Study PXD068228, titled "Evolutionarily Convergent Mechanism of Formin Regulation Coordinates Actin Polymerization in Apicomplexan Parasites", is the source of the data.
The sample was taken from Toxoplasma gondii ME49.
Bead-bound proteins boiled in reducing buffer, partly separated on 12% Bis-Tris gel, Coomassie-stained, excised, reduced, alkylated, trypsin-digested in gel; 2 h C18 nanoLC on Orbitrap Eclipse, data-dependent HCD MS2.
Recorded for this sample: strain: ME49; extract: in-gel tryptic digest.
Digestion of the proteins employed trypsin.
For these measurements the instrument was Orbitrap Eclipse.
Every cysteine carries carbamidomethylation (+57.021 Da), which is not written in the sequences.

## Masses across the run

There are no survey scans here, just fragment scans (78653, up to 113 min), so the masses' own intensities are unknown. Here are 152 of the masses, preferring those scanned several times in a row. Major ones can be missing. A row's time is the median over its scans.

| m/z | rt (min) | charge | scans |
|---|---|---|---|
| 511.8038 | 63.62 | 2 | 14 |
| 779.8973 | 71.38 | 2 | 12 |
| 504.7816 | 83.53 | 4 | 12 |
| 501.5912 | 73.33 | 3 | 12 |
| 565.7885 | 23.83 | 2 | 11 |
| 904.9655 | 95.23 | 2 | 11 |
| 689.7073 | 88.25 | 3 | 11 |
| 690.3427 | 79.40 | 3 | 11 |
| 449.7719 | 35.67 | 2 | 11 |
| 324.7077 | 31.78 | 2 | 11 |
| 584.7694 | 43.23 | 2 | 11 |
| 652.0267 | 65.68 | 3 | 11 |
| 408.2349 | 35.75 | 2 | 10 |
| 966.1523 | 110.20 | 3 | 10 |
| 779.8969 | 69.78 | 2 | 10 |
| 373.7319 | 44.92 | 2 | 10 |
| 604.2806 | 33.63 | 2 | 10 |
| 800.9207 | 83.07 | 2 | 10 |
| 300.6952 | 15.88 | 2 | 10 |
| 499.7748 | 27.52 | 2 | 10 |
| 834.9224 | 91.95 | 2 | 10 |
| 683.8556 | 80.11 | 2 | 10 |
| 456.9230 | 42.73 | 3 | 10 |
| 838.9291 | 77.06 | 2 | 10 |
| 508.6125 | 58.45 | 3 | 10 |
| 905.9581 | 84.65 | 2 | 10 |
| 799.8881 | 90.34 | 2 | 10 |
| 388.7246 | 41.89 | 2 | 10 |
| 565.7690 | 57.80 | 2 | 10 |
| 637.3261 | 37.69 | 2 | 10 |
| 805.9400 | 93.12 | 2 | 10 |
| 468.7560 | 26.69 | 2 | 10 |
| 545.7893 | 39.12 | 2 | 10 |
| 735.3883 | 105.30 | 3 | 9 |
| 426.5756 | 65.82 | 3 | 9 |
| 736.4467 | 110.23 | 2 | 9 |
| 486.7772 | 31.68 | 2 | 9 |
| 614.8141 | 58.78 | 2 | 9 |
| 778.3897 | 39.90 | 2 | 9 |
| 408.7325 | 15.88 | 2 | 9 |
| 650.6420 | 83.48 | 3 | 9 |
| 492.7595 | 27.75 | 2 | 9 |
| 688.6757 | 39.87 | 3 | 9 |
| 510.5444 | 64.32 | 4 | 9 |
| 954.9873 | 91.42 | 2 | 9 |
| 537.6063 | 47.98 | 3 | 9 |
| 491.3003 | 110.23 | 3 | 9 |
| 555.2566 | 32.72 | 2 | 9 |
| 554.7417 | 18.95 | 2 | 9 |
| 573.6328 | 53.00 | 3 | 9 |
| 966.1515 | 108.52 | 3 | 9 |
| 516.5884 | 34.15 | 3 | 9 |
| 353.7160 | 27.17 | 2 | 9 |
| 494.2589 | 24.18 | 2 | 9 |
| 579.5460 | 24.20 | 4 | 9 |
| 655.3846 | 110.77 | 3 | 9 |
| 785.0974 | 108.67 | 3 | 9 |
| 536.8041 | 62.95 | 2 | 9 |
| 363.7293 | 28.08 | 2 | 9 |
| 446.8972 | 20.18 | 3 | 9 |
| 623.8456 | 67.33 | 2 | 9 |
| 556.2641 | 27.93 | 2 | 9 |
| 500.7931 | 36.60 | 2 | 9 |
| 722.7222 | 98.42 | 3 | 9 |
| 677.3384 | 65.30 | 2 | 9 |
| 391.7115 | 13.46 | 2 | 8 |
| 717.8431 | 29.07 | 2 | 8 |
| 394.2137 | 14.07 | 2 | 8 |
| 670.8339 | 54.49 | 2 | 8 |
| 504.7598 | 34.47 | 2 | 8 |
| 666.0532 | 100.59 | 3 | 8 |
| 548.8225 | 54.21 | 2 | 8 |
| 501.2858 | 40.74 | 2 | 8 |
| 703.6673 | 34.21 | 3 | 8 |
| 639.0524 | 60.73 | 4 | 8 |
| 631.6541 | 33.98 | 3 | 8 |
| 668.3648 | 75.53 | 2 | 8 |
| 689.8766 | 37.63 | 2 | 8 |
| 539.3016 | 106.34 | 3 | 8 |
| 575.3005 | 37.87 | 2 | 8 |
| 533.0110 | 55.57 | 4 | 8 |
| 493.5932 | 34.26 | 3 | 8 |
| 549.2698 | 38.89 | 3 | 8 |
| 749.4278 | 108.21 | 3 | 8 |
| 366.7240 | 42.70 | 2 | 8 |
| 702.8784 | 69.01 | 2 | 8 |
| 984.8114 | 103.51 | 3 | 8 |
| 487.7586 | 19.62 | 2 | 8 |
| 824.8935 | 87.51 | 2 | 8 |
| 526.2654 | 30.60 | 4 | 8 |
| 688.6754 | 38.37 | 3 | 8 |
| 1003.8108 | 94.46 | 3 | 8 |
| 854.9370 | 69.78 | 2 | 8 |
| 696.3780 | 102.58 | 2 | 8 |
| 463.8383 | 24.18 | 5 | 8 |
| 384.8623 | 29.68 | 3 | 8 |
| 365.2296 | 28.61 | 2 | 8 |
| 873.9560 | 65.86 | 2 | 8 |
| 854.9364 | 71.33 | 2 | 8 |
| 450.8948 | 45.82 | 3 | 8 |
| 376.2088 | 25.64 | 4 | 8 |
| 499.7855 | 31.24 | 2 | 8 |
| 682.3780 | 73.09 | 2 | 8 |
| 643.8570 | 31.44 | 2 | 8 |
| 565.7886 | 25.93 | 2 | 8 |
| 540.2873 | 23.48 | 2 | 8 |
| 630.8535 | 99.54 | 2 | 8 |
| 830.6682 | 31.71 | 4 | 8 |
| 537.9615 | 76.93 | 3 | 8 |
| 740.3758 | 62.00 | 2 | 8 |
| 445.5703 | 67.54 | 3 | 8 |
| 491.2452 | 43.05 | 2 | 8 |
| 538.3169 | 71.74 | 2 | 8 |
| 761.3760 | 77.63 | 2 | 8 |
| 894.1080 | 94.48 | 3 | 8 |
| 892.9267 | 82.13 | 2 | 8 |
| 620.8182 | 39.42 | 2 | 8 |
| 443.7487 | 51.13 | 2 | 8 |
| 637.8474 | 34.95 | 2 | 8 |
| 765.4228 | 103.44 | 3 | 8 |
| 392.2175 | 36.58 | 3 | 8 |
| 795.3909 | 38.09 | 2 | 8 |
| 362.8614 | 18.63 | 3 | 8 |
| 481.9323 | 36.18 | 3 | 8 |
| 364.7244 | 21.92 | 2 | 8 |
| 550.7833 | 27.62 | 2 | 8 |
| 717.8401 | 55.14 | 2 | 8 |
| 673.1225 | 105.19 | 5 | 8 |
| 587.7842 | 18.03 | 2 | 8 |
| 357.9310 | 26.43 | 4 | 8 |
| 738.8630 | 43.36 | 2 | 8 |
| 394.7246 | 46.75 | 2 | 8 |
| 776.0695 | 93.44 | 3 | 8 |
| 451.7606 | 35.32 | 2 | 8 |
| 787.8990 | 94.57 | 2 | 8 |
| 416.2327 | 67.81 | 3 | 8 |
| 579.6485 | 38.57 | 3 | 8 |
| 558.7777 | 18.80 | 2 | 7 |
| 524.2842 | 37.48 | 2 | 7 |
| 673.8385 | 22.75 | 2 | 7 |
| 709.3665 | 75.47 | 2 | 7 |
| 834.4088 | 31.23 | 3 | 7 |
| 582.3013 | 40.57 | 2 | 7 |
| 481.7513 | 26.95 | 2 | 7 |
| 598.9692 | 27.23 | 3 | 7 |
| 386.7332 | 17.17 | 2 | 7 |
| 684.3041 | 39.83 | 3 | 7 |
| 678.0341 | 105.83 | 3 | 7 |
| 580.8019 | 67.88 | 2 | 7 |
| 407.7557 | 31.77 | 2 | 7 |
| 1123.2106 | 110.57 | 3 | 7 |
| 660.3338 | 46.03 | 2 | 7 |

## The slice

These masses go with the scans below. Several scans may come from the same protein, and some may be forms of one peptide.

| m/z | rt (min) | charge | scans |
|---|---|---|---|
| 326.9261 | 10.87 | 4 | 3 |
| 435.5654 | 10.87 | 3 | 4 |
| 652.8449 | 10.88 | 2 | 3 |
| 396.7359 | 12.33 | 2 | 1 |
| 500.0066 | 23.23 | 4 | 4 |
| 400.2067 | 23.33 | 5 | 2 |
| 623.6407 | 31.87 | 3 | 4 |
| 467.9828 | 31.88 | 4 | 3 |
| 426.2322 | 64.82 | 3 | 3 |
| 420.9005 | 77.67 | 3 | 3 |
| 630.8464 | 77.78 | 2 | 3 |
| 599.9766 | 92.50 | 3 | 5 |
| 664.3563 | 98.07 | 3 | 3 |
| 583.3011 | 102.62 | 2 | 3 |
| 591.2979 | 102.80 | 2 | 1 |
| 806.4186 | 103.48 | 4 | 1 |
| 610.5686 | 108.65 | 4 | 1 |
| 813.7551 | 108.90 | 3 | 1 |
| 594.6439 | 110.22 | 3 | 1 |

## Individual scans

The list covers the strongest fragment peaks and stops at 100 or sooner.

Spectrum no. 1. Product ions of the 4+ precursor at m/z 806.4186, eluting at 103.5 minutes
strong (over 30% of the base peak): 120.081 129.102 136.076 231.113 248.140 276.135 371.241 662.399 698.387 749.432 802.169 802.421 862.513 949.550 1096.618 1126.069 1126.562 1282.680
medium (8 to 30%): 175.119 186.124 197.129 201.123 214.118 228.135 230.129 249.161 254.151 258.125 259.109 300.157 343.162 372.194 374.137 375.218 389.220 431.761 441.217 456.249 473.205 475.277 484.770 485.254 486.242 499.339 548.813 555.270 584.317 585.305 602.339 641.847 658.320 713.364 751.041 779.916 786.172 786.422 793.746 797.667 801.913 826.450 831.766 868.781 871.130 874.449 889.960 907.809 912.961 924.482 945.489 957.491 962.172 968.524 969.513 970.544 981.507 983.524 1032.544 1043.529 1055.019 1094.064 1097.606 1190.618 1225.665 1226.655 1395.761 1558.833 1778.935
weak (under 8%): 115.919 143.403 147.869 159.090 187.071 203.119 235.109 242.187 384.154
Top candidate: QFINVEIKPEM(+15.99)VGYYLGEFSISYKPVR (99%)
Assigned peaks: 120.081 (imm(F)), 136.076 (imm(Y)), 175.119 (y(1)), 186.124 (y(3)²⁺), 187.071 (int GE), 197.129 (int PV), 201.123 (int SI), 214.118 (int NV), 228.135 (int IN), 235.109 (int FS), 242.187 (int IK), 248.140 (a(2)), 258.125 (b(2)-H2O), 259.109 (b(2)-NH3), 276.135 (b(2)), 300.157 (int LGE), 343.162 (int NVE), 371.241 (y(3)), 372.194 (b(3)-NH3), 374.137 (int PEM(+15.99)), 375.218 (y(6)²⁺), 384.154 (int GYY), 389.220 (b(3)), 431.761 (y(7)²⁺), 456.249 (int INVE), 473.205 (int PEM(+15.99)V), 475.277 (y(8)²⁺), 485.254 (b(4)-H2O), 486.242 (b(4)-NH3), 499.339 (y(4)), 548.813 (y(9)²⁺), 584.317 (b(5)-H2O), 585.305 (b(5)-NH3), 641.847 (y(11)²⁺), 662.399 (y(5)), 698.387 (y(12)²⁺), 713.364 (b(6)-H2O), 749.432 (y(6)), 751.041 (y(19)³⁺), 779.916 (y(13)²⁺), 793.746 (y(20)³⁺), 801.913 (prec-H2O⁴⁺), 802.169 (prec-NH3⁴⁺), 802.421 (prec-NH3⁴⁺+i), 826.450 (b(7)-H2O), 862.513 (y(7)), 874.449 (y(22)³⁺), 889.960 (y(15)²⁺), 945.489 (y(24)³⁺), 949.550 (y(8)), 1055.019 (b(18)-H2O²⁺), 1094.064 (y(19)-CH4SO²⁺), 1096.618 (y(9)), 1126.069 (y(19)²⁺), 1126.562 (y(19)²⁺+i), 1225.665 (y(10)), 1282.680 (y(11)), 1395.761 (y(12)), 1558.833 (y(13)), 1778.935 (y(15))

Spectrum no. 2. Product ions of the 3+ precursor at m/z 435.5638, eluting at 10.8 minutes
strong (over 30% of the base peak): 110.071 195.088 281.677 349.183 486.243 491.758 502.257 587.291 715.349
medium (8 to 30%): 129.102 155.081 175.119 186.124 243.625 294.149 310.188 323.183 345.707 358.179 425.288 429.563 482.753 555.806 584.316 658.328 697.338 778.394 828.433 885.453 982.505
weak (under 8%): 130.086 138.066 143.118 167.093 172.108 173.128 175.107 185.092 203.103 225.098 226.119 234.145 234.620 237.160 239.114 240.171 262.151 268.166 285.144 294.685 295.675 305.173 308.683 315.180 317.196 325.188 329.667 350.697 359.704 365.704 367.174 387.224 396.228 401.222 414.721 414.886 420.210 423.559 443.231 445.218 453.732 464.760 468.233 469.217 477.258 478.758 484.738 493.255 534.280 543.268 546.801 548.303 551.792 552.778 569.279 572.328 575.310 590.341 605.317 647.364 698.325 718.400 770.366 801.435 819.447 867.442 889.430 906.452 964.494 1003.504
Top candidate: HGKPGIGATHSSR (99%)
Assigned peaks: 110.071 (imm(H)), 155.081 (int PG), 167.093 (a(2)), 175.119 (y(1)), 186.124 (int GK), 195.088 (b(2)), 225.098 (int HS), 234.620 (y(4)-H2O²⁺), 239.114 (int TH), 243.625 (y(4)²⁺), 262.151 (y(2)), 268.166 (int PGI), 285.144 (y(5)-H2O²⁺), 294.149 (y(5)²⁺), 295.675 (b(6)²⁺), 305.173 (b(3)-H2O), 315.180 (b(7)-H2O²⁺), 323.183 (b(3)), 325.188 (int PGIG), 329.667 (y(6)²⁺), 349.183 (y(3)), 350.697 (b(8)-H2O²⁺), 358.179 (y(7)²⁺), 359.704 (b(8)²⁺), 367.174 (int GATH), 396.228 (int PGIGA), 401.222 (b(9)-H2O²⁺), 414.721 (y(8)²⁺), 429.563 (prec-H2O³⁺), 443.231 (y(9)²⁺), 468.233 (y(4)-H2O), 469.217 (y(4)-NH3), 477.258 (b(5)), 478.758 (b(10)²⁺), 482.753 (y(10)-H2O²⁺), 486.243 (y(4)), 491.758 (y(10)²⁺), 546.801 (y(11)-H2O²⁺), 555.806 (y(11)²⁺), 569.279 (y(5)-H2O), 572.328 (b(6)-H2O), 575.310 (y(12)-H2O²⁺), 584.316 (y(12)²⁺), 587.291 (y(5)), 590.341 (b(6)), 647.364 (b(7)), 658.328 (y(6)), 697.338 (y(7)-H2O), 698.325 (y(7)-NH3), 715.349 (y(7)), 718.400 (b(8)), 801.435 (b(9)-H2O), 819.447 (b(9)), 828.433 (y(8)), 867.442 (y(9)-H2O), 885.453 (y(9)), 964.494 (y(10)-H2O), 982.505 (y(10))

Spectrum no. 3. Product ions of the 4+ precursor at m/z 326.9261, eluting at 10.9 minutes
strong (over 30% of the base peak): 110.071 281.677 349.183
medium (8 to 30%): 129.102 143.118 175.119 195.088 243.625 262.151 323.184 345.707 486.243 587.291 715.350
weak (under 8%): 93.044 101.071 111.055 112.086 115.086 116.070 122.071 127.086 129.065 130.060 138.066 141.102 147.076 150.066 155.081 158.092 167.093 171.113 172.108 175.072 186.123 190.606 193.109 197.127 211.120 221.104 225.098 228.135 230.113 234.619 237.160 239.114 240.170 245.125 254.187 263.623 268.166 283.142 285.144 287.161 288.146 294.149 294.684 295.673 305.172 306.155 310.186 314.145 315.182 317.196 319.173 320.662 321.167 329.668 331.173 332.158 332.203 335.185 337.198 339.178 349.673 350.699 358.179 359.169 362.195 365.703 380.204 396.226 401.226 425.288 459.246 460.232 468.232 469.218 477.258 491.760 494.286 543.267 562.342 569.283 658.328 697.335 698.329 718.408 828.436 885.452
Same neutral mass as scan 2, at another charge and at about the same time. Recurring here: that scan's y(5)²⁺, y(6), y(6)²⁺, y(7), y(7)²⁺, y(8), y(9) and y(10)²⁺.
Top candidate: HGKPGIGATHSSR (99%)
Assigned peaks: 101.071 (int GA-CO), 110.071 (imm(H)), 112.086 (imm(R-NH3)), 127.086 (int PG-CO), 129.065 (int GA), 143.118 (int GI-CO), 147.076 (int SS-CO), 155.081 (int PG), 158.092 (y(1)-NH3), 167.093 (a(2)), 171.113 (int GI), 175.072 (int SS), 175.119 (y(1)), 186.123 (int GK), 195.088 (b(2)), 211.120 (int TH-CO), 221.104 (int TH-H2O), 225.098 (int HS), 228.135 (int GIG), 230.113 (int GAT), 234.619 (y(4)-H2O²⁺), 239.114 (int TH), 243.625 (y(4)²⁺), 245.125 (y(2)-NH3), 262.151 (y(2)), 268.166 (int PGI), 285.144 (y(5)-H2O²⁺), 287.161 (b(6)-NH3²⁺), 294.149 (y(5)²⁺), 295.673 (b(6)²⁺), 305.172 (b(3)-H2O), 306.155 (b(3)-NH3), 315.182 (b(7)-H2O²⁺), 320.662 (y(6)-H2O²⁺), 323.184 (b(3)), 329.668 (y(6)²⁺), 331.173 (y(3)-H2O), 332.158 (y(3)-NH3), 349.183 (y(3)), 350.699 (b(8)-H2O²⁺), 358.179 (y(7)²⁺), 396.226 (int PGIGA), 401.226 (b(9)-H2O²⁺), 459.246 (b(5)-H2O), 460.232 (b(5)-NH3), 468.232 (y(4)-H2O), 469.218 (y(4)-NH3), 477.258 (b(5)), 486.243 (y(4)), 491.760 (y(10)²⁺), 569.283 (y(5)-H2O), 587.291 (y(5)), 658.328 (y(6)), 697.335 (y(7)-H2O), 698.329 (y(7)-NH3), 715.350 (y(7)), 718.408 (b(8)), 828.436 (y(8)), 885.452 (y(9))

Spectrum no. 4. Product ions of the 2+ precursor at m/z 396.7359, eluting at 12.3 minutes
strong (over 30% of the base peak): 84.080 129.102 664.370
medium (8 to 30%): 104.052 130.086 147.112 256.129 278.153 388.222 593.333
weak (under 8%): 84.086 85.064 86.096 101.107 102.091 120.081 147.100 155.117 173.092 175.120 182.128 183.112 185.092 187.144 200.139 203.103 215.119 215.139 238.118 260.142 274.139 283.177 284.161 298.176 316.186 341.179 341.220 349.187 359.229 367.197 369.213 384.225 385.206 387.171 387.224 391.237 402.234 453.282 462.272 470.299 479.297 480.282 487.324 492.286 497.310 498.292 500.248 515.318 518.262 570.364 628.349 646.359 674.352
Top candidate: KATTLMK (99%)
Assigned peaks: 84.080 (imm(K-NH3)), 86.096 (imm(L/I)), 101.107 (a(1)), 104.052 (imm(M)), 129.102 (y(1)-H2O), 130.086 (y(1)-NH3), 147.112 (y(1)), 173.092 (int AT), 182.128 (b(2)-H2O), 183.112 (b(2)-NH3), 185.092 (int TT-H2O), 187.144 (int TL-CO), 200.139 (b(2)), 203.103 (int TT), 215.139 (int TL), 256.129 (int ATT-H2O), 260.142 (y(2)-H2O), 274.139 (int ATT), 278.153 (y(2)), 283.177 (b(3)-H2O), 284.161 (b(3)-NH3), 298.176 (int TTL-H2O), 316.186 (int TTL), 384.225 (b(4)-H2O), 385.206 (b(4)-NH3), 387.224 (int ATTL), 388.222 (prec-NH3²⁺), 391.237 (y(3)), 402.234 (b(4)), 487.324 (a(5)), 492.286 (y(4)), 497.310 (b(5)-H2O), 498.292 (b(5)-NH3), 515.318 (b(5)), 593.333 (y(5)), 628.349 (b(6)-H2O), 646.359 (b(6)), 664.370 (y(6))

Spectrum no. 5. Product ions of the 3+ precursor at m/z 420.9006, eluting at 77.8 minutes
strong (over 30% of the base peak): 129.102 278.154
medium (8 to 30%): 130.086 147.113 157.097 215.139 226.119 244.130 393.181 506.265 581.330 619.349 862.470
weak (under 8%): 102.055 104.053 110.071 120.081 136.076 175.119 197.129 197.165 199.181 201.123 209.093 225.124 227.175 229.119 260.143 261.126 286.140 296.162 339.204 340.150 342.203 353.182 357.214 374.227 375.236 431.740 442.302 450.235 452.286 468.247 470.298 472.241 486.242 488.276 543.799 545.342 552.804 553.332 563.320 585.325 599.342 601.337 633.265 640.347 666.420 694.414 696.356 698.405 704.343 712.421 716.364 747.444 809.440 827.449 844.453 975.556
Top candidate: GVELDKLLDMK (99%)
Assigned peaks: 102.055 (imm(E)), 104.053 (imm(M)), 129.102 (a(2)), 130.086 (y(1)-NH3), 147.113 (y(1)), 157.097 (b(2)), 199.181 (int LL-CO), 201.123 (int VE-CO), 227.175 (int LL), 229.119 (int VE), 244.130 (int DK), 260.143 (y(2)-H2O), 261.126 (y(2)-NH3), 278.154 (y(2)), 286.140 (b(3)), 342.203 (int VEL), 357.214 (int LDK), 374.227 (y(6)²⁺), 393.181 (y(3)), 431.740 (y(7)²⁺), 470.298 (int LDKL), 488.276 (y(8)²⁺), 506.265 (y(4)), 543.799 (y(9)-H2O²⁺), 552.804 (y(9)²⁺), 601.337 (y(5)-H2O), 619.349 (y(5)), 747.444 (y(6)), 844.453 (y(7)-H2O), 862.470 (y(7)), 975.556 (y(8))

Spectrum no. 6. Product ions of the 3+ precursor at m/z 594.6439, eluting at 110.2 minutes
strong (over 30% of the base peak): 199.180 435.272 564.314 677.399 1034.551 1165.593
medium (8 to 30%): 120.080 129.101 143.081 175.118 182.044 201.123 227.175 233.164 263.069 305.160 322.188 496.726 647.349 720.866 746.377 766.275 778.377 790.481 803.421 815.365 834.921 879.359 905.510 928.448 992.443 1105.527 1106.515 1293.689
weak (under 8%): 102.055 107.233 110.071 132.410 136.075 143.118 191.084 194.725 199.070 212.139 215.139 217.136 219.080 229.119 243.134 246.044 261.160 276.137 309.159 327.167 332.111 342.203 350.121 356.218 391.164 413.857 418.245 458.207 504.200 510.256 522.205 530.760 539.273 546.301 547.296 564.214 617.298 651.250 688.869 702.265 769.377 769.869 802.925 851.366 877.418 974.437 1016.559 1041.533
Top candidate: LLDM(+15.99)KMEDLLELFR (99%)
Assigned peaks: 102.055 (imm(E)), 120.080 (imm(F)), 175.118 (y(1)), 199.180 (a(2)), 201.123 (int LD-CO), 215.139 (int LE-CO), 227.175 (b(2)), 229.119 (int LD), 233.164 (int LF-CO), 243.134 (int LE), 261.160 (int LF), 263.069 (int DM(+15.99)), 276.137 (int M(+15.99)K), 305.160 (y(2)-NH3), 322.188 (y(2)), 342.203 (b(3)), 356.218 (int LLE), 391.164 (int DM(+15.99)K), 418.245 (y(3)-NH3), 435.272 (y(3)), 496.726 (b(8)²⁺), 522.205 (int DM(+15.99)KM), 546.301 (y(4)-H2O), 564.314 (y(4)), 647.349 (y(10)²⁺), 677.399 (y(5)), 688.869 (y(11)-CH4SO²⁺), 720.866 (y(11)²⁺), 746.377 (y(12)-CH4SO²⁺), 769.377 (y(12)-H2O²⁺), 769.869 (y(12)-NH3²⁺), 778.377 (y(12)²⁺), 790.481 (y(6)), 802.925 (y(13)-CH4SO²⁺), 803.421 (y(13)-CH4SO²⁺+i), 834.921 (y(13)²⁺), 877.418 (b(7)), 905.510 (y(7)), 928.448 (b(8)-CH4SO), 974.437 (b(8)-H2O), 992.443 (b(8)), 1034.551 (y(8)), 1041.533 (b(9)-CH4SO), 1105.527 (b(9)), 1165.593 (y(9)), 1293.689 (y(10))

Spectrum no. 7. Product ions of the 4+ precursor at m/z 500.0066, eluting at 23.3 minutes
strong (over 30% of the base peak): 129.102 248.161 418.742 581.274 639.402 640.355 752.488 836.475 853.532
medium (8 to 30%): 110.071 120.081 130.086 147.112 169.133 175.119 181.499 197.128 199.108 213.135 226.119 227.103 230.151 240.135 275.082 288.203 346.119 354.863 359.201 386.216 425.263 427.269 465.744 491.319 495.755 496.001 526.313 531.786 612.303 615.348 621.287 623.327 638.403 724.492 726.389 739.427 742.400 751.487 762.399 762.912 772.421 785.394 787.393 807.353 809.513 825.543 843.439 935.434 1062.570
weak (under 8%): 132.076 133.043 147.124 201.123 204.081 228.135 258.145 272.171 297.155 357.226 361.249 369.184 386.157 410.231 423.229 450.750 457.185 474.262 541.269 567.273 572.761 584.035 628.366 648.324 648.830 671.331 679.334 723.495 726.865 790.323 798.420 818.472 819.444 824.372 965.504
Top candidate: KNCAFGEKPEPVNTHLR (99%)
Assigned peaks: 110.071 (imm(H)), 120.081 (imm(F)), 133.043 (imm(C(cam))), 175.119 (y(1)), 213.135 (y(3)²⁺), 226.119 (b(2)-NH3), 288.203 (y(2)), 346.119 (int NCA), 354.863 (y(9)³⁺), 410.231 (y(7)-NH3²⁺), 418.742 (y(7)²⁺), 423.229 (int PEPV), 425.263 (y(3)), 457.185 (b(4)-NH3), 474.262 (y(8)-H2O²⁺), 495.755 (prec-NH3⁴⁺), 496.001 (prec-NH3⁴⁺+i), 526.313 (y(4)), 531.786 (y(9)²⁺), 572.761 (b(10)-NH3²⁺), 581.274 (b(10)²⁺), 621.287 (b(5)), 623.327 (y(5)-NH3), 640.355 (y(5)), 679.334 (b(12)²⁺), 739.427 (y(6)), 762.399 (y(13)²⁺), 790.323 (b(7)-NH3), 807.353 (b(7)), 818.472 (y(7)-H2O), 819.444 (y(7)-NH3), 836.475 (y(7)), 935.434 (b(8)), 1062.570 (y(9))

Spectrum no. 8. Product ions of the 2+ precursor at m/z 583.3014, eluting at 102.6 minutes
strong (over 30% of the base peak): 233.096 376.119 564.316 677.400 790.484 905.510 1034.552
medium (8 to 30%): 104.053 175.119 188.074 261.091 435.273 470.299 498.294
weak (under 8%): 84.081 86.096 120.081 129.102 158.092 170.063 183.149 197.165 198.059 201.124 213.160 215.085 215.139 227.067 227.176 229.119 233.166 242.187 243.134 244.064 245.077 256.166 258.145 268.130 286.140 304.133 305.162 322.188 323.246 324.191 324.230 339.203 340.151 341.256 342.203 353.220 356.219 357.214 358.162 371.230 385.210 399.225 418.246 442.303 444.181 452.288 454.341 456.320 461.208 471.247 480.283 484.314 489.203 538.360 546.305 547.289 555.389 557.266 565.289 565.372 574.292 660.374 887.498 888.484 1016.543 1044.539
Relative to scan 6, this peptide measures about 616.32 Da lighter. Recurring here: that scan's y(1), y(2), y(3), y(4), y(5), y(6), y(7) and y(8). Shifted by that mass: scan 6's b(7) to 261.091 (b(2) here), b(8) to 376.119 (b(3) here), b(9) to 489.203 (b(4) here).
Top candidate: MEDLLELFR (99%)
Assigned peaks: 86.096 (imm(L/I)), 104.053 (imm(M)), 120.081 (imm(F)), 158.092 (y(1)-NH3), 175.119 (y(1)), 201.124 (int DL-CO), 215.139 (int LE-CO), 227.067 (int ED-H2O), 227.176 (int LL), 229.119 (int DL), 233.096 (a(2)), 243.134 (int LE), 245.077 (int ED), 261.091 (b(2)), 305.162 (y(2)-NH3), 322.188 (y(2)), 339.203 (y(5)²⁺), 340.151 (int EDL-H2O), 342.203 (int DLL), 356.219 (int LLE), 358.162 (int EDL), 376.119 (b(3)), 418.246 (y(3)-NH3), 435.273 (y(3)), 461.208 (a(4)), 471.247 (int EDLL), 489.203 (b(4)), 546.305 (y(4)-H2O), 547.289 (y(4)-NH3), 564.316 (y(4)), 574.292 (prec-H2O²⁺), 660.374 (y(5)-NH3), 677.400 (y(5)), 790.484 (y(6)), 887.498 (y(7)-H2O), 888.484 (y(7)-NH3), 905.510 (y(7)), 1016.543 (y(8)-H2O), 1034.552 (y(8))

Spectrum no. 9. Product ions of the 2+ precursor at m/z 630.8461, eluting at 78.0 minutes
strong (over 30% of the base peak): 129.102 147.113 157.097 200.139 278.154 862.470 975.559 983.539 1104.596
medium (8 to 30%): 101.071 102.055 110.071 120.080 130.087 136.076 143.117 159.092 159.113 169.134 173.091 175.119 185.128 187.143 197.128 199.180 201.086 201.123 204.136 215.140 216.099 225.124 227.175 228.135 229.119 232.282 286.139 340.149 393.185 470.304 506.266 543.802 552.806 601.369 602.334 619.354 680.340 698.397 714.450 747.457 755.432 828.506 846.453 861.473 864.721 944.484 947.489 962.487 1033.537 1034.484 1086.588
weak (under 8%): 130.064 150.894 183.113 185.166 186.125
Same neutral mass as scan 5, in a different charge state and at about the same time. The peaks in common include that scan's y(2), y(3), y(4), y(5), y(6), y(7), y(8) and y(9)²⁺.
Top candidate: GVELDKLLDMK (99%)
Assigned peaks: 102.055 (imm(E)), 129.102 (a(2)), 130.087 (y(1)-NH3), 147.113 (y(1)), 157.097 (b(2)), 199.180 (int LL-CO), 201.123 (int VE-CO), 227.175 (int LL), 229.119 (int VE), 278.154 (y(2)), 286.139 (b(3)), 393.185 (y(3)), 506.266 (y(4)), 543.802 (y(9)-H2O²⁺), 552.806 (y(9)²⁺), 602.334 (y(10)²⁺), 619.354 (y(5)), 747.457 (y(6)), 755.432 (b(7)), 862.470 (y(7)), 975.559 (y(8)), 983.539 (b(9)), 1086.588 (y(9)-H2O), 1104.596 (y(9))

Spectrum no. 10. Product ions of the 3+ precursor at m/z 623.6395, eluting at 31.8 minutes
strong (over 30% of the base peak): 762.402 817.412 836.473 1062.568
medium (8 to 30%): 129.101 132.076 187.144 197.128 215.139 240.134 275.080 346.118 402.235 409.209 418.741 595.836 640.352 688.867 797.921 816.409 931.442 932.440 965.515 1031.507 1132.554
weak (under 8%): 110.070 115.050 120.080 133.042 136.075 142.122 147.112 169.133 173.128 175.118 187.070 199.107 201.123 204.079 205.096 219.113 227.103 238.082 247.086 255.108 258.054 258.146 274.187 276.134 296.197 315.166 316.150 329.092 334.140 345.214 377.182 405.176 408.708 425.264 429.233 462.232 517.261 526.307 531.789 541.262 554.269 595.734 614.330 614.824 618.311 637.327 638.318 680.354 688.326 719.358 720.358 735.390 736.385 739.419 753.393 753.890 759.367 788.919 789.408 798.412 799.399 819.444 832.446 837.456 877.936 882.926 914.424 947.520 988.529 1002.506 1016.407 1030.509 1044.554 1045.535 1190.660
Compared with scan 7, this peptide measures about 128.10 Da lighter. Shared peaks include scan 7's y(4), y(5), y(6), y(7), y(7)²⁺, y(9), y(9)²⁺ and y(13)²⁺.
Top candidate: NCAFGEKPEPVNTHLR (99%)
Assigned peaks: 110.070 (imm(H)), 120.080 (imm(F)), 133.042 (imm(C(cam))), 169.133 (int PV-CO), 175.118 (y(1)), 187.070 (int GE), 197.128 (int PV), 199.107 (int PE-CO), 205.096 (int FG), 219.113 (int AF), 227.103 (int PE), 240.134 (int EK-H2O), 247.086 (a(2)), 258.054 (b(2)-NH3), 258.146 (int EK), 275.080 (b(2)), 276.134 (int AFG), 315.166 (int GEK), 329.092 (b(3)-NH3), 334.140 (int FGE), 346.118 (b(3)), 405.176 (int AFGE), 418.741 (y(7)²⁺), 425.264 (y(3)), 462.232 (int FGEK), 526.307 (y(4)), 531.789 (y(9)²⁺), 595.836 (y(10)²⁺), 638.318 (int PEPVNT), 640.352 (y(5)), 680.354 (y(12)-NH3²⁺), 688.867 (y(12)²⁺), 739.419 (y(6)), 753.393 (y(13)-H2O²⁺), 753.890 (y(13)-NH3²⁺), 762.402 (y(13)²⁺), 788.919 (y(14)-H2O²⁺), 789.408 (y(14)-NH3²⁺), 797.921 (y(14)²⁺), 819.444 (y(7)-NH3), 836.473 (y(7)), 877.936 (y(15)²⁺), 965.515 (y(8)), 1016.407 (b(9)-NH3), 1044.554 (y(9)-H2O), 1045.535 (y(9)-NH3), 1062.568 (y(9)), 1190.660 (y(10))

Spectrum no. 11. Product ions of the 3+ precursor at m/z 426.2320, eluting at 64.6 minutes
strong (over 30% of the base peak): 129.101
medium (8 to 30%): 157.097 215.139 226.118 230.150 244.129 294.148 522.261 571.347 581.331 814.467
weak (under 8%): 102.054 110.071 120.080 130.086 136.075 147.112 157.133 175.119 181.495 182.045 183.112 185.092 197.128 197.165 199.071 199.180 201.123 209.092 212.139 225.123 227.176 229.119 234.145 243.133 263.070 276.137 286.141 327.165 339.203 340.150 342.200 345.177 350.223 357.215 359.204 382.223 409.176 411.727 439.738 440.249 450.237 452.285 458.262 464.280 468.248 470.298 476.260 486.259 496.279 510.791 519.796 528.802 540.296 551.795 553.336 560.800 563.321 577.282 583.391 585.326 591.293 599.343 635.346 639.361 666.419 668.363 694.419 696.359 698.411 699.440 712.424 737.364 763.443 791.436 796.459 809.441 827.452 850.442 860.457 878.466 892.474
Relative to scan 5, this peptide measures about 15.99 Da heavier. The peaks in common include that scan's b(2), b(3) and y(1). Shifted by that mass: that scan's y(2) to 294.148, y(3) to 409.176, y(4) to 522.261, y(5) to 635.346, y(6) to 763.443.
Top candidate: GVELDKLLDM(+15.99)K (99%)
Assigned peaks: 102.054 (imm(E)), 129.101 (a(2)), 130.086 (y(1)-NH3), 147.112 (y(1)), 157.097 (b(2)), 199.180 (int LL-CO), 201.123 (int VE-CO), 215.139 (int EL-CO), 225.123 (int EL-H2O), 227.176 (int LL), 229.119 (int VE), 230.150 (y(2)-CH4SO), 243.133 (int EL), 244.129 (int DK), 263.070 (int DM(+15.99)), 276.137 (y(2)-H2O), 286.141 (b(3)), 294.148 (y(2)), 342.200 (int VEL), 345.177 (y(3)-CH4SO), 350.223 (y(6)-CH4SO²⁺), 357.215 (int LDK), 382.223 (y(6)²⁺), 409.176 (y(3)), 439.738 (y(7)²⁺), 458.262 (y(4)-CH4SO), 464.280 (y(8)-CH4SO²⁺), 470.298 (int LDKL), 486.259 (int ELDK), 496.279 (y(8)²⁺), 522.261 (y(4)), 528.802 (y(9)-CH4SO²⁺), 551.795 (y(9)-H2O²⁺), 560.800 (y(9)²⁺), 571.347 (y(5)-CH4SO), 635.346 (y(5)), 699.440 (y(6)-CH4SO), 763.443 (y(6)), 814.467 (y(7)-CH4SO), 860.457 (y(7)-H2O), 878.466 (y(7))

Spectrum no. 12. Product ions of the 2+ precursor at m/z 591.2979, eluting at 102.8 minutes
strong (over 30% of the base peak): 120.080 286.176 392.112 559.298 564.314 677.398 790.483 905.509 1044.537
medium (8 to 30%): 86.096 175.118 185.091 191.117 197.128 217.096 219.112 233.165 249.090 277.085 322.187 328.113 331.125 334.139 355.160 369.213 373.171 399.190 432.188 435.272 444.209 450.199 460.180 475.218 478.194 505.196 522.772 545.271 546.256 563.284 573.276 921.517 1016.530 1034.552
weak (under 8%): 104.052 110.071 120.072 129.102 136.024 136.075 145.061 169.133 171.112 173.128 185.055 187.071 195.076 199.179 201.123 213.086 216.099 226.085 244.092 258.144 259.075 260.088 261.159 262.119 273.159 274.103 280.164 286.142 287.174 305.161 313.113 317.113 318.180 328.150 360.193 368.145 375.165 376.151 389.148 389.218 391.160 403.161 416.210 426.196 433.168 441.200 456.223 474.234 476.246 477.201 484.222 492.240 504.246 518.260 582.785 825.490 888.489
Against scan 8, the neutral mass is about 15.99 Da heavier. Shared peaks include that scan's y(1), y(2), y(3), y(4), y(5), y(6), y(7) and y(8). Moved by the same mass: scan 8's b(2) to 277.085, b(3) to 392.112, b(4) to 505.196.
Top candidate: M(+15.99)EDLLELFR (99%)
Assigned peaks: 86.096 (imm(L/I)), 104.052 (imm(M)), 120.080 (imm(F)), 175.118 (y(1)), 213.086 (b(2)-CH4SO), 233.165 (int LF-CO), 249.090 (a(2)), 259.075 (b(2)-H2O), 261.159 (int LF), 277.085 (b(2)), 305.161 (y(2)-NH3), 322.187 (y(2)), 328.113 (b(3)-CH4SO), 392.112 (b(3)), 435.272 (y(3)), 441.200 (b(4)-CH4SO), 477.201 (a(4)), 505.196 (b(4)), 559.298 (prec-CH4SO²⁺), 564.314 (y(4)), 582.785 (prec-NH3²⁺), 677.398 (y(5)), 790.483 (y(6)), 888.489 (y(7)-NH3), 905.509 (y(7)), 1034.552 (y(8))

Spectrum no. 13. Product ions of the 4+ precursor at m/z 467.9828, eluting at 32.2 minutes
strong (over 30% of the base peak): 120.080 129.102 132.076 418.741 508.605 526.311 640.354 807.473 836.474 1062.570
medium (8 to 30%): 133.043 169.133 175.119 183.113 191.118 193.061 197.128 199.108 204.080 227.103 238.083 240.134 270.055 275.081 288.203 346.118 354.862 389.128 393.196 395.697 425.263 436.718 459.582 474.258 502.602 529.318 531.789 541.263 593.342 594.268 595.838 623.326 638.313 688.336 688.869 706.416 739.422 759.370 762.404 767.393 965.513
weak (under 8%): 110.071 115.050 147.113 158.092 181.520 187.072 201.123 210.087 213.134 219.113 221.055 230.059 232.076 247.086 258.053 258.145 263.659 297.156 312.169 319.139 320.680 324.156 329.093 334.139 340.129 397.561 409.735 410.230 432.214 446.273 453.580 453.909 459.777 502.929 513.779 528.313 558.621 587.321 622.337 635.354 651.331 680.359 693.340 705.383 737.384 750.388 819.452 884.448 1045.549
The same neutral mass as scan 10, at another charge and at about the same time. The peaks in common include that scan's y(7), y(7)²⁺, y(8), y(9), y(9)²⁺, y(10)²⁺, y(12)²⁺ and y(13)²⁺.
Top candidate: NCAFGEKPEPVNTHLR (99%)
Assigned peaks: 110.071 (imm(H)), 120.080 (imm(F)), 133.043 (imm(C(cam))), 158.092 (y(1)-NH3), 169.133 (int PV-CO), 175.119 (y(1)), 187.072 (int GE), 191.118 (int AF-CO), 197.128 (int PV), 199.108 (int PE-CO), 204.080 (int CA-CO), 213.134 (y(3)²⁺), 219.113 (int AF), 227.103 (int PE), 232.076 (int CA), 240.134 (int EK-H2O), 247.086 (a(2)), 258.053 (b(2)-NH3), 258.145 (int EK), 263.659 (y(4)²⁺), 275.081 (b(2)), 288.203 (y(2)), 312.169 (y(5)-NH3²⁺), 320.680 (y(5)²⁺), 324.156 (int PEP), 329.093 (b(3)-NH3), 334.139 (int FGE), 346.118 (b(3)), 354.862 (y(9)³⁺), 397.561 (y(10)³⁺), 409.735 (y(7)-H2O²⁺), 410.230 (y(7)-NH3²⁺), 418.741 (y(7)²⁺), 425.263 (y(3)), 459.582 (y(12)³⁺), 474.258 (y(8)-H2O²⁺), 508.605 (y(13)³⁺), 526.311 (y(4)), 531.789 (y(9)²⁺), 587.321 (y(10)-NH3²⁺), 595.838 (y(10)²⁺), 622.337 (y(5)-H2O), 623.326 (y(5)-NH3), 638.313 (int PEPVNT), 640.354 (y(5)), 680.359 (y(12)-NH3²⁺), 688.869 (y(12)²⁺), 739.422 (y(6)), 762.404 (y(13)²⁺), 819.452 (y(7)-NH3), 836.474 (y(7)), 965.513 (y(8)), 1045.549 (y(9)-NH3), 1062.570 (y(9))

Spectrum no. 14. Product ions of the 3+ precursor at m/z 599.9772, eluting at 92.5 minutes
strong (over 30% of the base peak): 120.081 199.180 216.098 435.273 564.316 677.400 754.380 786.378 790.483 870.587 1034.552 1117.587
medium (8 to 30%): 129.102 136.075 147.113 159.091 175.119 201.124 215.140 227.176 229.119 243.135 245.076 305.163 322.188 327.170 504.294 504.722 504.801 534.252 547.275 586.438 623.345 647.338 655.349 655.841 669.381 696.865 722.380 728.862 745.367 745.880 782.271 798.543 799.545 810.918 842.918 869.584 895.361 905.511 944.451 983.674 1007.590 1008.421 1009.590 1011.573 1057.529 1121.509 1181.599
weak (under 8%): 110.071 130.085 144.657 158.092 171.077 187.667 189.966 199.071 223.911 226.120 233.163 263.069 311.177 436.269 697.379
Against scan 6, the neutral mass is about 16.00 Da heavier. Shared peaks include scan 6's y(1), y(2), y(3), y(4), y(5), y(6), y(7) and y(8). Shifted by that mass, divided by the ion's charge: scan 6's b(8)²⁺ to 504.722, y(9) to 1181.599, y(10)²⁺ to 655.349, y(11)²⁺ to 728.862, y(12)²⁺ to 786.378.
Top candidate: LLDM(+15.99)KM(+15.99)EDLLELFR (99%)
Assigned peaks: 120.081 (imm(F)), 158.092 (y(1)-NH3), 175.119 (y(1)), 199.180 (a(2)), 201.124 (int LD-CO), 215.140 (int LE-CO), 227.176 (b(2)), 229.119 (int LD), 243.135 (int LE), 245.076 (int ED), 263.069 (int DM(+15.99)), 305.163 (y(2)-NH3), 322.188 (y(2)), 435.273 (y(3)), 504.722 (b(8)²⁺), 564.316 (y(4)), 623.345 (y(10)-CH4SO²⁺), 655.349 (y(10)²⁺), 677.400 (y(5)), 696.865 (y(11)-CH4SO²⁺), 728.862 (y(11)²⁺), 754.380 (y(12)-CH4SO²⁺), 786.378 (y(12)²⁺), 790.483 (y(6)), 810.918 (y(13)-CH4SO²⁺), 842.918 (y(13)²⁺), 905.511 (y(7)), 1034.552 (y(8)), 1057.529 (b(9)-CH4SO), 1117.587 (y(9)-CH4SO), 1181.599 (y(9))

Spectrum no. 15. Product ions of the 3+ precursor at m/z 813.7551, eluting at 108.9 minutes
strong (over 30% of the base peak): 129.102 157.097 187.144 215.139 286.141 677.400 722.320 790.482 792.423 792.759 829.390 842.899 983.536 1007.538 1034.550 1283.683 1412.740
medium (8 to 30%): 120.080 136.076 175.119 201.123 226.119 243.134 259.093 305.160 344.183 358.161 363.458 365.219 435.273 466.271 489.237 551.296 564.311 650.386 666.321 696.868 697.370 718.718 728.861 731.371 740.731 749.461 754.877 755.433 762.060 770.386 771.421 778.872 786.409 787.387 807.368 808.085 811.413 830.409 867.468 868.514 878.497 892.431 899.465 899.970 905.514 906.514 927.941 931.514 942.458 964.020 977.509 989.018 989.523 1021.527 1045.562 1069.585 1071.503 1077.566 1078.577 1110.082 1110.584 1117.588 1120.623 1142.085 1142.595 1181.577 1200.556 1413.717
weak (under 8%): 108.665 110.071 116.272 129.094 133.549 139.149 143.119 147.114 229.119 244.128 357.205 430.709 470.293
Against scan 14, this peptide measures about 641.33 Da heavier. Recurring here: scan 14's y(3), y(4), y(5), y(6), y(7), y(8), y(9) and y(11)²⁺. Moved by the same mass: that scan's b(2) to 868.514 (b(8) here).
Top candidate: GVELDKLLDM(+15.99)KM(+15.99)EDLLELFR (99%)
Assigned peaks: 120.080 (imm(F)), 129.102 (a(2)), 157.097 (b(2)), 175.119 (y(1)), 286.141 (b(3)), 305.160 (y(2)-NH3), 358.161 (int ELD), 435.273 (y(3)), 489.237 (int LLDM(+15.99)), 564.311 (y(4)), 677.400 (y(5)), 696.868 (y(11)-CH4SO²⁺), 697.370 (y(11)-CH4SO²⁺+i), 728.861 (y(11)²⁺), 755.433 (b(7)), 790.482 (y(6)), 792.423 (prec-CH4SO³⁺), 792.759 (prec-CH4SO³⁺+i), 808.085 (prec-NH3³⁺), 868.514 (b(8)), 899.465 (y(14)²⁺), 905.514 (y(7)), 983.536 (b(9)), 1034.550 (y(8)), 1045.562 (y(17)-CH4SO²⁺), 1077.566 (y(17)²⁺), 1110.082 (y(18)-CH4SO²⁺), 1110.584 (y(18)-CH4SO²⁺+i), 1117.588 (y(9)-CH4SO), 1142.085 (y(18)²⁺), 1142.595 (y(18)²⁺+i), 1181.577 (y(9))

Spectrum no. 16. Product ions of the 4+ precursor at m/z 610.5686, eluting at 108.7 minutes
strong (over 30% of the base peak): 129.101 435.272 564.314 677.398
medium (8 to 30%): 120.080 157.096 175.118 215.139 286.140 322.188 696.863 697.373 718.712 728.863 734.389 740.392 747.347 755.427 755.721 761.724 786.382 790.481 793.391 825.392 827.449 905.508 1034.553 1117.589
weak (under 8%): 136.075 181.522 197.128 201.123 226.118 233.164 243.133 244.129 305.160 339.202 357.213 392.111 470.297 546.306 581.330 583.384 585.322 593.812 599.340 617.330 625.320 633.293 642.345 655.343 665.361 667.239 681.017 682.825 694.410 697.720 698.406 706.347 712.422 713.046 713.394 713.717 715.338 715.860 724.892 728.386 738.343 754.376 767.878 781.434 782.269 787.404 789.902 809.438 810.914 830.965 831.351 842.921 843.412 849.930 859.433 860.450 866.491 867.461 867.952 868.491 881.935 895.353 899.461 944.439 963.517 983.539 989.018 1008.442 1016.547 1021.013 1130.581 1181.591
The same neutral mass as scan 15, in a different charge state and at about the same time. Shared peaks include scan 15's y(4), y(5), y(6), y(7), y(8), y(9), y(11)²⁺ and y(14)²⁺.
Top candidate: GVELDKLLDM(+15.99)KM(+15.99)EDLLELFR (99%)
Assigned peaks: 120.080 (imm(F)), 129.101 (a(2)), 157.096 (b(2)), 175.118 (y(1)), 215.139 (int EL-CO), 243.133 (int EL), 244.129 (int DK), 286.140 (b(3)), 305.160 (y(2)-NH3), 322.188 (y(2)), 339.202 (y(5)²⁺), 357.213 (int LDK), 392.111 (int M(+15.99)ED), 435.272 (y(3)), 470.297 (int LDKL), 546.306 (y(4)-H2O), 564.314 (y(4)), 625.320 (b(6)-NH3), 642.345 (b(6)), 655.343 (y(10)²⁺), 677.398 (y(5)), 681.017 (y(16)³⁺), 696.863 (y(11)-CH4SO²⁺), 718.712 (y(17)³⁺), 728.863 (y(11)²⁺), 754.376 (y(12)-CH4SO²⁺), 755.427 (b(7)), 755.721 (b(19)³⁺), 761.724 (y(18)³⁺), 767.878 (b(13)²⁺), 786.382 (y(12)²⁺), 790.481 (y(6)), 810.914 (y(13)-CH4SO²⁺), 825.392 (b(14)²⁺), 842.921 (y(13)²⁺), 867.461 (y(14)-CH4SO²⁺), 881.935 (b(15)²⁺), 899.461 (y(14)²⁺), 905.508 (y(7)), 963.517 (y(15)²⁺), 983.539 (b(9)), 989.018 (y(16)-CH4SO²⁺), 1016.547 (y(8)-H2O), 1021.013 (y(16)²⁺), 1034.553 (y(8)), 1117.589 (y(9)-CH4SO), 1130.581 (b(10)), 1181.591 (y(9))

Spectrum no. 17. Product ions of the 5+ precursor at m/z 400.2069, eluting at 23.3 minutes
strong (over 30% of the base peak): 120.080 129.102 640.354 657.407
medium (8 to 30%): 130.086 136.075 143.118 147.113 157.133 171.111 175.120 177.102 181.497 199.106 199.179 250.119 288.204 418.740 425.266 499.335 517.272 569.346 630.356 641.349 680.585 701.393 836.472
The same neutral mass as scan 7, at another charge and at about the same time. Shared peaks include scan 7's y(1), y(2), y(3), y(5), y(7) and y(7)²⁺.
Top candidate: KNCAFGEKPEPVNTHLR (90%)
Assigned peaks: 120.080 (imm(F)), 175.120 (y(1)), 288.204 (y(2)), 418.740 (y(7)²⁺), 425.266 (y(3)), 640.354 (y(5)), 836.472 (y(7))

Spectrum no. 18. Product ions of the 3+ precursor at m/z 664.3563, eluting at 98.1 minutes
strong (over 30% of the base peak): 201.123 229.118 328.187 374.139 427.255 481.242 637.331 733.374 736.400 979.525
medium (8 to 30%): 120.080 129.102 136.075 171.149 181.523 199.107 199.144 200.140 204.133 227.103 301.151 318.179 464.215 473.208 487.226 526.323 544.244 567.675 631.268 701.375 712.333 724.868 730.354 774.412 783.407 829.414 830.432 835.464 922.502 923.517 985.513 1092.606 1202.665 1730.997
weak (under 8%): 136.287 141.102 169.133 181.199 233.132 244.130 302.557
Top candidate: DLVVVPEM(+15.99)IGSVVGVYNGK (99%)
Assigned peaks: 129.102 (y(1)-H2O), 136.075 (imm(Y)), 171.149 (int VV-CO), 199.107 (int PE-CO), 199.144 (int VV), 201.123 (a(2)), 204.133 (y(2)), 227.103 (int PE), 229.118 (b(2)), 244.130 (int GSV), 301.151 (y(3)-NH3), 318.179 (y(3)), 328.187 (b(3)), 374.139 (int PEM(+15.99)), 427.255 (b(4)), 464.215 (y(4)-NH3), 473.208 (int VPEM(+15.99)), 481.242 (y(4)), 487.226 (int PEM(+15.99)I), 526.323 (b(5)), 544.244 (int PEM(+15.99)IG), 637.331 (y(6)), 701.375 (y(14)-CH4SO²⁺), 724.868 (y(14)-NH3²⁺), 733.374 (y(14)²⁺), 736.400 (y(7)), 835.464 (y(8)), 922.502 (y(9)), 979.525 (y(10)), 1092.606 (y(11))

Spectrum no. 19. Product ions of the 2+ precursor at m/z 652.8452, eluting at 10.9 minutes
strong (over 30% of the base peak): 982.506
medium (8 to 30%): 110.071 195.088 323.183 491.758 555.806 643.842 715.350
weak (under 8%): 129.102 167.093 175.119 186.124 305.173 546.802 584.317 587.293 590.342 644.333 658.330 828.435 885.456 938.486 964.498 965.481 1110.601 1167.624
Same neutral mass as scan 3, at another charge and at about the same time. Recurring here: scan 3's b(3), y(1), y(5), y(6), y(7), y(8), y(9) and y(10)²⁺.
Top candidate: HGKPGIGATHSSR (99%)
Assigned peaks: 110.071 (imm(H)), 167.093 (a(2)), 175.119 (y(1)), 186.124 (int GK), 195.088 (b(2)), 305.173 (b(3)-H2O), 323.183 (b(3)), 491.758 (y(10)²⁺), 546.802 (y(11)-H2O²⁺), 555.806 (y(11)²⁺), 584.317 (y(12)²⁺), 587.293 (y(5)), 590.342 (b(6)), 643.842 (prec-H2O²⁺), 644.333 (prec-NH3²⁺), 658.330 (y(6)), 715.350 (y(7)), 828.435 (y(8)), 885.456 (y(9)), 964.498 (y(10)-H2O), 965.481 (y(10)-NH3), 982.506 (y(10)), 1110.601 (y(11)), 1167.624 (y(12))

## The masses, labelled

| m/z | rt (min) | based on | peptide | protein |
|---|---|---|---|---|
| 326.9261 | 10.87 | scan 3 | HGKPGIGATHSSR | Ribosomal protein RPS15 (A0A7J6K8A0) |
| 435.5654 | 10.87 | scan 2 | HGKPGIGATHSSR | Ribosomal protein RPS15 (A0A7J6K8A0) |
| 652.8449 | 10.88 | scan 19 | HGKPGIGATHSSR | Ribosomal protein RPS15 (A0A7J6K8A0) |
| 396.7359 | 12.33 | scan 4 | KATTLMK | Ribosomal protein RPS15 (A0A7J6K8A0) |
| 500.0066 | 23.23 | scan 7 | KNCAFGEKPEPVNTHLR | Ribosomal protein RPS15 (A0A7J6K8A0) |
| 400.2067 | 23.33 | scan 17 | KNCAFGEKPEPVNTHLR | Ribosomal protein RPS15 (A0A7J6K8A0) |
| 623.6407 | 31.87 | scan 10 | NCAFGEKPEPVNTHLR | Ribosomal protein RPS15 (A0A7J6K8A0) |
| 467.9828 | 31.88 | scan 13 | NCAFGEKPEPVNTHLR | Ribosomal protein RPS15 (A0A7J6K8A0) |
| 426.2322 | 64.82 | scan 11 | GVELDKLLDM(+15.99)K | Ribosomal protein RPS15 (A0A7J6K8A0) |
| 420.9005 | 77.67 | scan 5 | GVELDKLLDMK | Ribosomal protein RPS15 (A0A7J6K8A0) |
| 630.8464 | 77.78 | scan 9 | GVELDKLLDMK | Ribosomal protein RPS15 (A0A7J6K8A0) |
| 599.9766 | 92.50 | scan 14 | LLDM(+15.99)KM(+15.99)EDLLELFR | Ribosomal protein RPS15 (A0A7J6K8A0) |
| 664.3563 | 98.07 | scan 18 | DLVVVPEM(+15.99)IGSVVGVYNGK | Ribosomal protein RPS15 (A0A7J6K8A0) |
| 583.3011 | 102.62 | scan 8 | MEDLLELFR | Ribosomal protein RPS15 (A0A7J6K8A0) |
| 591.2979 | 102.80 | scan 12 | M(+15.99)EDLLELFR | Ribosomal protein RPS15 (A0A7J6K8A0) |
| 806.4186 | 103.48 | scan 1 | QFINVEIKPEM(+15.99)VGYYLGEFSISYKPVR | Ribosomal protein RPS15 (A0A7J6K8A0) |
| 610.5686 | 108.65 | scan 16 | GVELDKLLDM(+15.99)KM(+15.99)EDLLELFR | Ribosomal protein RPS15 (A0A7J6K8A0) |
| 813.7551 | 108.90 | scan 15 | GVELDKLLDM(+15.99)KM(+15.99)EDLLELFR | Ribosomal protein RPS15 (A0A7J6K8A0) |
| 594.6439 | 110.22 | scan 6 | LLDM(+15.99)KMEDLLELFR | Ribosomal protein RPS15 (A0A7J6K8A0) |

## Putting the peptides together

- Scans 1, 2, 3, 4, 5, 6, 7, 8, 9, 10, 11, 12, 13, 14, 15, 16, 17, 18 and 19: 10 peptides of Ribosomal protein RPS15 (TGRH88_024580, A0A7J6K8A0). These scans cover residues 24-43, 57-63 and 70-145 of its 150 residues.